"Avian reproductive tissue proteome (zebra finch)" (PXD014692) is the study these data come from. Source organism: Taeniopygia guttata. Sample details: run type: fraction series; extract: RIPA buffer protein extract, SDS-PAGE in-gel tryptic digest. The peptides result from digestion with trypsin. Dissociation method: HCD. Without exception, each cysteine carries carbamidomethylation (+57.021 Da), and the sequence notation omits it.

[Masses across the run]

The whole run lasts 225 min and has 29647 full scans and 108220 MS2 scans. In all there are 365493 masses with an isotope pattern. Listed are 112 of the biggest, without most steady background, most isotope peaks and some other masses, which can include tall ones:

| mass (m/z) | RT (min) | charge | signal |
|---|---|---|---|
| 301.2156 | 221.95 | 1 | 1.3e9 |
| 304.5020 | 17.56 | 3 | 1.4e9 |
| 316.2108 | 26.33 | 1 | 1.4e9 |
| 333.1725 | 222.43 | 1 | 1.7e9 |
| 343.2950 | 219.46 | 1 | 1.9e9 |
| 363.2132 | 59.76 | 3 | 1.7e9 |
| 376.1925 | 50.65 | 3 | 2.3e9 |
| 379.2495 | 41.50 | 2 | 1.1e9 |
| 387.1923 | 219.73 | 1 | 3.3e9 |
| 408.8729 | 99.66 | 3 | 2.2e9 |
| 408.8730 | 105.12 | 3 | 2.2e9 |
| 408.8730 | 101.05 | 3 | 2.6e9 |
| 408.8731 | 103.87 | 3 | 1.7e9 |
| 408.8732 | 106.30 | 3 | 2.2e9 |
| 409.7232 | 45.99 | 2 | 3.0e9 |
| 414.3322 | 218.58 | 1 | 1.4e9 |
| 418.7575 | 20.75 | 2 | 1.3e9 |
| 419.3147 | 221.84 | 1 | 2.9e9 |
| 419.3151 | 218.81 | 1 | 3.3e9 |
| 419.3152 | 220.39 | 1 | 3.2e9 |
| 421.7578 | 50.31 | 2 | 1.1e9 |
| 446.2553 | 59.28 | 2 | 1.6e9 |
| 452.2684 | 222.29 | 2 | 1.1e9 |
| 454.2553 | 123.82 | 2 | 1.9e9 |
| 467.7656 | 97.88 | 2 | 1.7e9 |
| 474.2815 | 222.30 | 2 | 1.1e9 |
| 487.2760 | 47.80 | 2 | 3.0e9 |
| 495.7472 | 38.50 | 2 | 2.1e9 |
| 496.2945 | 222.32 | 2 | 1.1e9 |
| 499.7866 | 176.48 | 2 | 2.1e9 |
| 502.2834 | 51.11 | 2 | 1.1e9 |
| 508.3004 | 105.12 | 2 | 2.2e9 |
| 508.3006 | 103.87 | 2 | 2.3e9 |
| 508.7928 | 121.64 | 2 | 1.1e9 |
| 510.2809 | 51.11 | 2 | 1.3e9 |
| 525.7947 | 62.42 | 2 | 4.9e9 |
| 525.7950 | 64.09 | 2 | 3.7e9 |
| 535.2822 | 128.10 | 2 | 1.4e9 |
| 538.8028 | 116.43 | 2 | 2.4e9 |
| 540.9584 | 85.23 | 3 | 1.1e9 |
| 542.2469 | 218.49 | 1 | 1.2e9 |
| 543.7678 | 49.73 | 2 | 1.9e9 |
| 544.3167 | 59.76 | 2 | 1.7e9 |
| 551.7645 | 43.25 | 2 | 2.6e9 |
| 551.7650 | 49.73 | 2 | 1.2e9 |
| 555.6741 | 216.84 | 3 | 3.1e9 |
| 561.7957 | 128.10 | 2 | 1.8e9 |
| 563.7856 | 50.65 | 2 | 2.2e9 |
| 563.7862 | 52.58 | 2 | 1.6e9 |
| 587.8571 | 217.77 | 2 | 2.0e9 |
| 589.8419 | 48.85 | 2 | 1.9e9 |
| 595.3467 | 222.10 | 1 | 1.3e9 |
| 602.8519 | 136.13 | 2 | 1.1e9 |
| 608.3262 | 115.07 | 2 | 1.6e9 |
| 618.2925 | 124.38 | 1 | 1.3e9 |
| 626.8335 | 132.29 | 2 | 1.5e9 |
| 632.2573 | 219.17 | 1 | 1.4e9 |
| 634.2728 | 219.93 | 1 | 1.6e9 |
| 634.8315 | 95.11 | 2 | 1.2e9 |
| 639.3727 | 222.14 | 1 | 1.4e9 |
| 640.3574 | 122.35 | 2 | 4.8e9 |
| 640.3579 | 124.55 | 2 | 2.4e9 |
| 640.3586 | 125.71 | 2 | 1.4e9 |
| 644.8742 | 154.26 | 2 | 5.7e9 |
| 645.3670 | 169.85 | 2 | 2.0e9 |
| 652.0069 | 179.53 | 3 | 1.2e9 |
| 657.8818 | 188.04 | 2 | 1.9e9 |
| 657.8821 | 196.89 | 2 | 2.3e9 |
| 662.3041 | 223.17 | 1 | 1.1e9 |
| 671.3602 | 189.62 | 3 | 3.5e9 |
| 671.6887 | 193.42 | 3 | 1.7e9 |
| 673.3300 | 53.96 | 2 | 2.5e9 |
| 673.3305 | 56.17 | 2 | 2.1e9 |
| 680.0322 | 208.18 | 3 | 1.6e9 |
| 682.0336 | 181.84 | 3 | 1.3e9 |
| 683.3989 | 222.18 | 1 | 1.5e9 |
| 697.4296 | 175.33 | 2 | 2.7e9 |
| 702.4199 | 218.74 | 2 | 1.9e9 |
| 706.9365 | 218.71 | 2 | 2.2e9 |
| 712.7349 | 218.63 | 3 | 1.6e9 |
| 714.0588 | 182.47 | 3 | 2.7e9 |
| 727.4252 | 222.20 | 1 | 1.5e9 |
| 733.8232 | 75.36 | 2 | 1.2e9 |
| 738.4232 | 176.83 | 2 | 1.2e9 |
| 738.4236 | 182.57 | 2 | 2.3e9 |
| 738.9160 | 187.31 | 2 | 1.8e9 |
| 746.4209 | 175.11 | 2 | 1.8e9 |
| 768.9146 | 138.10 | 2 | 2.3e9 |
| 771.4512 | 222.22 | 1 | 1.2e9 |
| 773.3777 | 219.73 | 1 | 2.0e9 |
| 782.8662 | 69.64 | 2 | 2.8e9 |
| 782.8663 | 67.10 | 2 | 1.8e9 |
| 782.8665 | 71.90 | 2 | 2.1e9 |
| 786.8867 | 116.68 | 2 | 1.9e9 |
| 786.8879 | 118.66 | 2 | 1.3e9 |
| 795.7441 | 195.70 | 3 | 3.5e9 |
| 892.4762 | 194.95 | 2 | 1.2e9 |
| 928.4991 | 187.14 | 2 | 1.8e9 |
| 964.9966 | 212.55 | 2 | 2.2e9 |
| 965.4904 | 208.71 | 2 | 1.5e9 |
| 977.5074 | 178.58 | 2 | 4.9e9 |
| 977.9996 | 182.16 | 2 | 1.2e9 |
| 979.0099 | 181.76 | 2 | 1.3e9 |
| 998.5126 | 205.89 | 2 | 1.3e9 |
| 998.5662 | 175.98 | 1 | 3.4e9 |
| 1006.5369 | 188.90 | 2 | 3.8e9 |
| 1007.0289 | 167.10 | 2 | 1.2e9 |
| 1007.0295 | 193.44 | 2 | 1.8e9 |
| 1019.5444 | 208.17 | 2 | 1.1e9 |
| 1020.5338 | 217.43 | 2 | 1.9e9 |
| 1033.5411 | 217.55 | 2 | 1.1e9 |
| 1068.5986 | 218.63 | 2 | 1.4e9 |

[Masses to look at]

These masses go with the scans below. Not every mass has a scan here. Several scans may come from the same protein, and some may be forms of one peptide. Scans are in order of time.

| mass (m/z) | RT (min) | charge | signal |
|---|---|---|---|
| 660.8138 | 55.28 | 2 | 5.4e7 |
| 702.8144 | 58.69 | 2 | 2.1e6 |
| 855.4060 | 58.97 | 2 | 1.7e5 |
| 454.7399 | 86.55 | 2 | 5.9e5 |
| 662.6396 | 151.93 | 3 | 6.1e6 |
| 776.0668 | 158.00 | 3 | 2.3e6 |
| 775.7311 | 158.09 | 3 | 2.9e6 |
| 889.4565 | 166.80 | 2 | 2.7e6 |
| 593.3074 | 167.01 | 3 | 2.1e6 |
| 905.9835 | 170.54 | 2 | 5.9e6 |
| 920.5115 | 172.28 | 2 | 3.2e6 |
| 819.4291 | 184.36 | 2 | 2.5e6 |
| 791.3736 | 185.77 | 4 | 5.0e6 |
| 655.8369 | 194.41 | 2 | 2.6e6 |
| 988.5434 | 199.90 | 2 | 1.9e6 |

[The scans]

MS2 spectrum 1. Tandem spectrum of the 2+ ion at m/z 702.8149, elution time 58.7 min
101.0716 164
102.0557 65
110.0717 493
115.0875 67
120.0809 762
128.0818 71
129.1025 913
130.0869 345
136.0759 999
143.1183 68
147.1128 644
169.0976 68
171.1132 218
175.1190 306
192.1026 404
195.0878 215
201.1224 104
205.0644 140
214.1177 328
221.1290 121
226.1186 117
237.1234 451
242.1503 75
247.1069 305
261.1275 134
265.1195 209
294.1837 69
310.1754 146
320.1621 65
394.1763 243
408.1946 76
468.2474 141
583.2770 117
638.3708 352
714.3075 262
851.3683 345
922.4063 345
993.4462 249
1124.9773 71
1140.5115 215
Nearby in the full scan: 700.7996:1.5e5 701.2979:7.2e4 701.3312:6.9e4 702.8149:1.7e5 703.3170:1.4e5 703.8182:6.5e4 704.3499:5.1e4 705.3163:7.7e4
Proposed peptides:
1) YTFAAHMDGTYK - very strong
Source protein: Transmembrane p24 trafficking protein 2 (TMED2, A0A674HFS2)
Peak assignments: immonium H = 110.07; immonium F = 120.08; y1-H2O = 129.10; y1-NH3 = 130.09; immonium Y = 136.08; y1 = 147.11; a2 = 237.12; b2-H2O = 247.11; b2 = 265.12; y2 = 310.18; int. TFA = 320.16; b3-H2O = 394.18; y4 = 468.25; y5 = 583.28; y6 = 714.31; y7 = 851.37; y8 = 922.41; y9 = 993.45; y10 = 1140.51

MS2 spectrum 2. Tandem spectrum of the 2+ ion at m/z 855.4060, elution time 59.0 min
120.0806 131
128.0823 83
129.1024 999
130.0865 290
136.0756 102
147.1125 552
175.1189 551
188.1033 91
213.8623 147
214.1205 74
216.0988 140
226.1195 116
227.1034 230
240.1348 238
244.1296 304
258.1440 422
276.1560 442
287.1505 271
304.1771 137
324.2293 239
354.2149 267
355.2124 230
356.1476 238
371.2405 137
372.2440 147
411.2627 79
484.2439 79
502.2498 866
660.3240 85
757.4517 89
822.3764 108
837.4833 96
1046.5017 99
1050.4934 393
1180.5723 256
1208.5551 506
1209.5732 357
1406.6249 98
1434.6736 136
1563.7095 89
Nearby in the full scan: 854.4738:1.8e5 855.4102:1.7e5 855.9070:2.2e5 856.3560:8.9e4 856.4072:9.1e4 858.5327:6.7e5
Proposed peptides:
1) FRPYEEIDSAPEEK - strong
Source protein: Elongation factor Tu (A0A674HI38)
Peak assignments: immonium F = 120.08; y1-H2O = 129.10; y1-NH3 = 130.09; immonium Y = 136.08; y1 = 147.11; int. PE = 227.10; y2-H2O = 258.14; y2 = 276.16; b2-NH3 = 287.15; b2 = 304.18; int. PEE = 356.15; y4-H2O = 484.24; y4 = 502.25; y6 = 660.32; b6 = 822.38; b8 = 1050.49; a10 = 1180.57; b10 = 1208.56; y12 = 1406.62; b12 = 1434.67; b13 = 1563.71

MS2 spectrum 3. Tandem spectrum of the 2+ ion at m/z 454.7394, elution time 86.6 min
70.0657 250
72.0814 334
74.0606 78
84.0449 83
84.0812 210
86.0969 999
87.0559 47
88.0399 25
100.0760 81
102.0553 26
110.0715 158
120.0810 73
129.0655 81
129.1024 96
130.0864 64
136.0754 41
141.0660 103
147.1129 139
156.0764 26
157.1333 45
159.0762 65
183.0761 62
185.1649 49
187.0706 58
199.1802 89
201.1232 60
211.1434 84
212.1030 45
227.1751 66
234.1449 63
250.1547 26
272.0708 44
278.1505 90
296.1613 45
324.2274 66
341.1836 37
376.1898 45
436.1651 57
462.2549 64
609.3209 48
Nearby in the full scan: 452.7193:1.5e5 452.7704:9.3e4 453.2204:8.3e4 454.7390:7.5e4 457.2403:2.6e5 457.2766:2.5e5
Proposed peptides:
1) ADLFDLSK - very strong
Source protein: Alpha-L-iduronidase (IDUA, A0A674GVN9)
Peak assignments: immonium K-NH3 = 84.08; immonium L/I = 86.10; immonium D = 88.04; immonium F = 120.08; y1-H2O = 129.10; y1-NH3 = 130.09; y1 = 147.11; a2 = 159.08; b2 = 187.07; y2 = 234.14; y5-H2O(2+) = 296.16; y4 = 462.25; y5 = 609.32

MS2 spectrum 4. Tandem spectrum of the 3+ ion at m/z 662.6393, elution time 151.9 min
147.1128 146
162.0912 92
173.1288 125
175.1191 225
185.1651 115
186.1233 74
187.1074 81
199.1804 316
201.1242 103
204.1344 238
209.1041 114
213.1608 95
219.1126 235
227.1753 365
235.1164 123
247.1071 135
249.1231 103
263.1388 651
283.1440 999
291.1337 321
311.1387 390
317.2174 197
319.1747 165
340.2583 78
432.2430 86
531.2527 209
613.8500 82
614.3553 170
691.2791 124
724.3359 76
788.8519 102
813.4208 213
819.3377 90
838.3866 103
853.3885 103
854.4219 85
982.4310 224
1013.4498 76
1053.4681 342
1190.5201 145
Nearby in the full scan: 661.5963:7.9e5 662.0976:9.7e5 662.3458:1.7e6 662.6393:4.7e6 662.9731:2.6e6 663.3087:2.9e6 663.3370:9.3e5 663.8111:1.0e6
Proposed peptides:
1) YFVSIDAHAEECFLER - very strong
Source protein: Transmembrane p24 trafficking protein 2 (TMED2, A0A674HFS2)
Peak assignments: y1 = 175.12; a2 = 283.14; b2 = 311.14; y5 = 724.34; y13(2+) = 788.85; y14(2+) = 838.39; y6 = 853.39; y7 = 982.43; y8 = 1053.47; y9 = 1190.52

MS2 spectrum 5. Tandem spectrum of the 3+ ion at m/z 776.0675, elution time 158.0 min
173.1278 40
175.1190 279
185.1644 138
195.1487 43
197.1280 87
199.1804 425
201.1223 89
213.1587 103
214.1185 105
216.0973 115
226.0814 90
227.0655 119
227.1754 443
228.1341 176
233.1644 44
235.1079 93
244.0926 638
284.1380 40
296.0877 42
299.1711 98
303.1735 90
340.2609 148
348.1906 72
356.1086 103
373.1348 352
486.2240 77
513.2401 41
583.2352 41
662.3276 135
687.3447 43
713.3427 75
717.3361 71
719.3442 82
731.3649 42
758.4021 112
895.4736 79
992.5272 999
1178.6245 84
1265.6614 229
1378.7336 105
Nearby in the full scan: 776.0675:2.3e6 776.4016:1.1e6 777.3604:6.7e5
Proposed peptides:
1) DQELNLAYISSVPHGGIEQVR at M+1 - very strong
Source protein: Alpha-L-iduronidase (IDUA, A0A674GVN9)
Peak assignments: int. IS-CO = 173.13; y1 = 175.12; int. VP = 197.13; int. IS = 201.12; a2 = 216.10; b2-H2O = 226.08; b2-NH3 = 227.07; int. LN = 228.13; int. AY = 235.11; b2 = 244.09; int. NLA = 299.17; int. LAY = 348.19; b3-NH3 = 356.11; b3 = 373.13; b4 = 486.22; b5-NH3 = 583.24; b6 = 713.34; y8 = 895.47; y9 = 992.53; y11 = 1178.62; y12 = 1265.66; y13 = 1378.73

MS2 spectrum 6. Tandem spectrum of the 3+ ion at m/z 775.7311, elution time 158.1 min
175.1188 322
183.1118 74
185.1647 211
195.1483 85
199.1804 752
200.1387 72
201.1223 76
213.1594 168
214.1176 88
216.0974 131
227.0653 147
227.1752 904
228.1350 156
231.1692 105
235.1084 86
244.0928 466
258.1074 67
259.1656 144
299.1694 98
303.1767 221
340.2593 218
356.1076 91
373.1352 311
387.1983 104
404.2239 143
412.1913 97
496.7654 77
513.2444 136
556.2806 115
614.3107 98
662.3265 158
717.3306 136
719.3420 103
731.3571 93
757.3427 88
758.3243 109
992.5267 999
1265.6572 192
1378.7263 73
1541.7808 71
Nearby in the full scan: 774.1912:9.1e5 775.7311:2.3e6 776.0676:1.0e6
Proposed peptides:
1) DQELNLAYISSVPHGGIEQVR - strong
Source protein: Alpha-L-iduronidase (IDUA, A0A674GVN9)
Peak assignments: y1 = 175.12; a2 = 216.10; b2-NH3 = 227.07; int. GGI = 228.14; b2 = 244.09; int. NLA = 299.17; b3-NH3 = 356.11; b3 = 373.14; y9(2+) = 496.77; y9 = 992.53; y12 = 1265.66

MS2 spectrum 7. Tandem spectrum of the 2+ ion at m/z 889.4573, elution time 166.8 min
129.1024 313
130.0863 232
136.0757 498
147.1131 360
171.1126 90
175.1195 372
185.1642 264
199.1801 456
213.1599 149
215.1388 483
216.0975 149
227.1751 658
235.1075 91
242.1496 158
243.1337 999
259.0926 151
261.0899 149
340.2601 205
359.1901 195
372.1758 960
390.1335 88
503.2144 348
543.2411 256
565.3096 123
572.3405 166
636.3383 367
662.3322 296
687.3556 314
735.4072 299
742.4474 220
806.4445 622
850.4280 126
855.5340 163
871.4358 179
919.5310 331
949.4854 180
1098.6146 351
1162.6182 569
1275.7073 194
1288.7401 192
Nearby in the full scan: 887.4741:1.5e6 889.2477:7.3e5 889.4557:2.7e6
Proposed peptides:
1) LEEMINELAVAM(+15.99)TAVK - very strong
Source protein: Transmembrane p24 trafficking protein 2 (TMED2, A0A674HFS2)
Peak assignments: y1-H2O = 129.10; y1-NH3 = 130.09; y1 = 147.11; int. AV = 171.11; a2 = 215.14; int. AVA = 242.15; b2 = 243.13; int. EE = 259.09; int. EM = 261.09; b3 = 372.18; int. EEM = 390.13; b4 = 503.21; y5 = 565.31; y6-CH4SO = 572.34; y6 = 636.34; y7 = 735.41; y8-CH4SO = 742.45; y8 = 806.44; y9-CH4SO = 855.53; y9 = 919.53; y11-CH4SO = 1098.61; y11 = 1162.62; y12 = 1275.71

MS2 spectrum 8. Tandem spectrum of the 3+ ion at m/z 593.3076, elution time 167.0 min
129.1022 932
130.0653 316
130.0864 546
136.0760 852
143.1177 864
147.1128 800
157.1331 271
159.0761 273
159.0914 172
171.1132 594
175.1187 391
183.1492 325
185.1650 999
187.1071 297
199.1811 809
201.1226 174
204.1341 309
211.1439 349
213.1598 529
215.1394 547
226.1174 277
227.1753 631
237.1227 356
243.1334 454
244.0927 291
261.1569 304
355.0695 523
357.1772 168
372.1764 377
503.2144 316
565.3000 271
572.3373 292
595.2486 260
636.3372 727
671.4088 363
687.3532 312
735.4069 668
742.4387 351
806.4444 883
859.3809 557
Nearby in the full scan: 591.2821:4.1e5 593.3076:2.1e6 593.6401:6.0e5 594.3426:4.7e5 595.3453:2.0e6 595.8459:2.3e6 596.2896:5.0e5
Same neutral mass as scan 7, at another charge and at about the same time. Recurring here: scan 7's b2, b3, b4, y1, y5, y6, y7 and y8.
Proposed peptides:
1) LEEMINELAVAM(+15.99)TAVK - very strong
Source protein: Transmembrane p24 trafficking protein 2 (TMED2, A0A674HFS2)
Peak assignments: y1-H2O = 129.10; y1-NH3 = 130.09; y1 = 147.11; y4-NH3(2+) = 201.12; a2 = 215.14; b2 = 243.13; int. INE = 357.18; b3 = 372.18; b4 = 503.21; y5 = 565.30; y6-CH4SO = 572.34; y6 = 636.34; y7-CH4SO = 671.41; y7 = 735.41; y8 = 806.44; b7 = 859.38

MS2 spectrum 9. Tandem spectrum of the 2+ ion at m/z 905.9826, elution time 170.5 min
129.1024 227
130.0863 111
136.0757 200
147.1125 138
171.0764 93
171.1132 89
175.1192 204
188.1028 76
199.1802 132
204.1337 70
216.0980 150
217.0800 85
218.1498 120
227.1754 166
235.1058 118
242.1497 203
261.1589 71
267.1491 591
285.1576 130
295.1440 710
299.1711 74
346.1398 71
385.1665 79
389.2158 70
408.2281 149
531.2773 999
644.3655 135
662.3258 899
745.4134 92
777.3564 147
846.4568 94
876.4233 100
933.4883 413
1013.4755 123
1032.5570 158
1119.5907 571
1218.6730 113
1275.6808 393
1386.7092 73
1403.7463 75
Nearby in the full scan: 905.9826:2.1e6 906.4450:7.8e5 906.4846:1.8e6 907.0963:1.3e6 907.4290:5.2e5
Proposed peptides:
1) FFLQGVSVSTTLPSEAK - very strong
Source protein: Lysosome-associated membrane glycoprotein 1 (LAMP1, H0ZFX0)
Peak assignments: y1-H2O = 129.10; y1-NH3 = 130.09; y1 = 147.11; int. SE = 217.08; y2 = 218.15; int. LQ = 242.15; int. FL = 261.16; a2 = 267.15; int. QGV = 285.16; b2 = 295.14; int. LQG = 299.17; int. FLQ = 389.22; b3 = 408.23; y5 = 531.28; y6 = 644.37; y7 = 745.41; y8 = 846.46; y9 = 933.49; y10 = 1032.56; y11 = 1119.59; y13 = 1275.68; y14-NH3 = 1386.71; y14 = 1403.75

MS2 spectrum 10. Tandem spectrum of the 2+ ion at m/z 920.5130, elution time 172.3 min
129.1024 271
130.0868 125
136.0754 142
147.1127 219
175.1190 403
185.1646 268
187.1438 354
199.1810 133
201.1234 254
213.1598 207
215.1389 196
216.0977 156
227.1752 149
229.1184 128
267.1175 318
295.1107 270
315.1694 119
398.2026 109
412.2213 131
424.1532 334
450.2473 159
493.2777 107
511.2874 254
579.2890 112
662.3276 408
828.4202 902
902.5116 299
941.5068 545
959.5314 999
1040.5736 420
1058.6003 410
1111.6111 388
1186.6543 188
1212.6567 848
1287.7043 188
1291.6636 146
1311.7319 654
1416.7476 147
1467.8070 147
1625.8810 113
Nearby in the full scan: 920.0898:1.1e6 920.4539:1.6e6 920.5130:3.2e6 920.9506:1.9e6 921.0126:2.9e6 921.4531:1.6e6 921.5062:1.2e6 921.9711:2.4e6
Proposed peptides:
1) TIGTGVVTAVLPLEQADR - very strong
Source protein: Elongation factor Tu (A0A674HI38)
Peak assignments: y1 = 175.12; int. VL-CO = 185.16; a2 = 187.14; int. VT = 201.12; int. VL = 213.16; b2 = 215.14; int. GTG = 216.10; b5-H2O = 412.22; b6-H2O = 511.29; y7 = 828.42; y8 = 941.51; y9 = 1040.57; y10 = 1111.61; y11 = 1212.66; y12 = 1311.73; y14 = 1467.81; y16 = 1625.88
Probable second peptide in the scan: M(+15.99)FEETQVGPLLEAGFR (2+), giving b2 = 295.11; b3 = 424.15; y4 = 450.25; y5 = 579.29; y8 = 902.51; y9 = 959.53; y10 = 1058.60; y11 = 1186.65; y12 = 1287.70; y13 = 1416.75

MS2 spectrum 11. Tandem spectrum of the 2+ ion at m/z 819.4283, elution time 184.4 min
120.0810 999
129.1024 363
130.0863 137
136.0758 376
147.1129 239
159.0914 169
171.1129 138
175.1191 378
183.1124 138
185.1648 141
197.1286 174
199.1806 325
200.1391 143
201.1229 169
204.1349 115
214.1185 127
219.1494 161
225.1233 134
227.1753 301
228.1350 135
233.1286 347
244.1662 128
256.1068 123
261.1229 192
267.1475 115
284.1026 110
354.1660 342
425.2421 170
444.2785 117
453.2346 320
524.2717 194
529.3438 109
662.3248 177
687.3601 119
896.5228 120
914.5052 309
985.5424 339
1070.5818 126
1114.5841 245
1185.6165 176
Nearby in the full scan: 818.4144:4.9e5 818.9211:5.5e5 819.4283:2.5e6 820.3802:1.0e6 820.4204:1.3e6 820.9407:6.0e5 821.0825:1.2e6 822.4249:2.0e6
Proposed peptides:
1) (-17.03)-QLEVAEAGDNVGALLR - very strong
Source protein: Elongation factor Tu (A0A674HI38)
Peak assignments: y1 = 175.12; a2 = 197.13; b2 = 225.12; int. VGA = 228.14; b3 = 354.17; a4 = 425.24; b4 = 453.23; b5 = 524.27; y5 = 529.34; y9 = 914.51; y10 = 985.54; y11 = 1114.58; y12 = 1185.62

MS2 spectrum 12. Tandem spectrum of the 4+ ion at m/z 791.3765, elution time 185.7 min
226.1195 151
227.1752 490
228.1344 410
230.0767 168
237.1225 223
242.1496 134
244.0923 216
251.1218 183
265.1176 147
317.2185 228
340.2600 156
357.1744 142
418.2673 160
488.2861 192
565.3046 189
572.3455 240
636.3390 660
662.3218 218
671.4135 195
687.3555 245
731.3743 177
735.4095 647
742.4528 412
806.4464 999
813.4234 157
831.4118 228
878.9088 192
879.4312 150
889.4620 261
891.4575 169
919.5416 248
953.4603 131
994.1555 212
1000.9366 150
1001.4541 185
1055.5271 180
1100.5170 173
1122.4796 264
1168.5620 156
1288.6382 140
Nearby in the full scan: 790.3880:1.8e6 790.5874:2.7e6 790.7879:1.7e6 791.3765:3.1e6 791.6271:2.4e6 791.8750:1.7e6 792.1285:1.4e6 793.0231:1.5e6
Against scan 8, the neutral mass is about 1384.58 Da heavier. Shared peaks include that scan's y5, y6, y7 and y8.
Proposed peptides:
1) GQDM(+15.99)ETEAHQNKLEEMINELAVAM(+15.99)TAVK - weak
2) GQDMETEAHQNKLEEM(+15.99)INELAVAM(+15.99)TAVK - weak
Positional isomers that this scan does not fully resolve.
Source protein: Transmembrane p24 trafficking protein 2 (TMED2, A0A674HFS2)
Peak assignments (top candidate): int. AVA = 242.15; y3 = 317.22; y4 = 418.27; y5 = 565.30; y6-CH4SO = 572.35; y6 = 636.34; y7-CH4SO = 671.41; y7 = 735.41; y8-CH4SO = 742.45; y8 = 806.45; y16(2+) = 889.46; y9 = 919.54; b17(2+) = 1000.94; b19(2+) = 1122.48

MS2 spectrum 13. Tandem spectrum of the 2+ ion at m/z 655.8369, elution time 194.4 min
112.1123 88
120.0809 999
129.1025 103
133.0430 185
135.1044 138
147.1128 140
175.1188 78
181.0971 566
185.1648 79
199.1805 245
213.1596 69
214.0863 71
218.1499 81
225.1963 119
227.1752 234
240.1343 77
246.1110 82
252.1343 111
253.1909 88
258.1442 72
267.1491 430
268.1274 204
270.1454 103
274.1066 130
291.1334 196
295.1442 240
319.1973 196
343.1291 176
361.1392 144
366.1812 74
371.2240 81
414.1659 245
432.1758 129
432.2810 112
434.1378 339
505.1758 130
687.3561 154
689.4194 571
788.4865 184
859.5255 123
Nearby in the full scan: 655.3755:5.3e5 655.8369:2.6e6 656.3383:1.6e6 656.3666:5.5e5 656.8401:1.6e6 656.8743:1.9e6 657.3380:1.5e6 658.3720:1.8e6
Proposed peptides: not identified

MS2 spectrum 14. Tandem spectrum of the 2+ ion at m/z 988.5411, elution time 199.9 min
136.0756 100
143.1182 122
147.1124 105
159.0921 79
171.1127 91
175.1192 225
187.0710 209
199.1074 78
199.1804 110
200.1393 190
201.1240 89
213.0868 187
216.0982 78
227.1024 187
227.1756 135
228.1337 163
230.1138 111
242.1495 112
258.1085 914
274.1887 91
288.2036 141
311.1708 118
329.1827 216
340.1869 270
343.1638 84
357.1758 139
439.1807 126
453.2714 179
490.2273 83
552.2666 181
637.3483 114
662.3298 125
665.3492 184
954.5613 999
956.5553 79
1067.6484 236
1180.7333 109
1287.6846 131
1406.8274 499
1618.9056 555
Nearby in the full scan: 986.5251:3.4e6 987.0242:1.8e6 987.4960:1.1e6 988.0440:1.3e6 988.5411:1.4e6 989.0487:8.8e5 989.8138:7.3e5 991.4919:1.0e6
Proposed peptides:
1) ADAVPDPELLPLVELEVR at M+1 - very strong
Source protein: Elongation factor Tu (A0A674HI38)
Peak assignments: int. AV-CO = 143.12; int. AV = 171.11; y1 = 175.12; b2 = 187.07; int. PE-CO = 199.11; int. LL-CO = 199.18; int. PD = 213.09; int. PE = 227.10; int. LL = 227.18; a3 = 230.11; b3 = 258.11; y2 = 274.19; a4 = 329.18; int. PEL = 340.19; b4 = 357.18; int. PDPE = 439.18; int. PELL = 453.27; int. PDPEL = 552.27; int. PDPELL = 665.35; y8 = 954.56; y9 = 1067.65; y10 = 1180.73; y12 = 1406.83; y14 = 1618.91

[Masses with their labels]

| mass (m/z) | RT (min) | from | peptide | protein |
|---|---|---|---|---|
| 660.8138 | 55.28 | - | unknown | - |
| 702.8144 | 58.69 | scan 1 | YTFAAHMDGTYK | TMED2 |
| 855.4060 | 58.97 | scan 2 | FRPYEEIDSAPEEK | Elongation factor Tu (A0A674HI38) |
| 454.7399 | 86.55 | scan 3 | ADLFDLSK | IDUA |
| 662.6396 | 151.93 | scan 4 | YFVSIDAHAEECFLER | TMED2 |
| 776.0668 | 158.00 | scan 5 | DQELNLAYISSVPHGGIEQVR at M+1 | IDUA |
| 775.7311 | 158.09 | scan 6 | DQELNLAYISSVPHGGIEQVR | IDUA |
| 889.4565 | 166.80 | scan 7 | LEEMINELAVAM(+15.99)TAVK | TMED2 |
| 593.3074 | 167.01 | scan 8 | LEEMINELAVAM(+15.99)TAVK | TMED2 |
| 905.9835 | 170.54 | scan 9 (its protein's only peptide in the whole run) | FFLQGVSVSTTLPSEAK | LAMP1 (rests on one peptide) |
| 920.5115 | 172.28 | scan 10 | TIGTGVVTAVLPLEQADR | Elongation factor Tu (A0A674HI38) |
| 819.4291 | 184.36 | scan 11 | (-17.03)-QLEVAEAGDNVGALLR | Elongation factor Tu (A0A674HI38) |
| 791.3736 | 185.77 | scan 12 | GQDM(+15.99)ETEAHQNKLEEMINELAVAM(+15.99)TAVK (site uncertain) | TMED2 |
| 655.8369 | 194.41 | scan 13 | unknown | - |
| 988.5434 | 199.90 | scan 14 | ADAVPDPELLPLVELEVR at M+1 | Elongation factor Tu (A0A674HI38) |

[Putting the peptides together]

- Scans 1, 4, 7, 8 and 12: 4 peptides of Transmembrane p24 trafficking protein 2 (TMED2, A0A674HFS2). These scans cover residues 151-166, 210-221 and 248-275 of its 331 residues.
- Scans 2, 10, 11 and 14: 4 peptides of Elongation factor Tu (A0A674HI38). These scans cover residues 71-84, 165-182, 292-307 and 410-427 of its 432 residues.
- Scans 3, 5 and 6: 2 peptides of Alpha-L-iduronidase (IDUA, A0A674GVN9). These scans cover residues 48-76 of its 629 residues.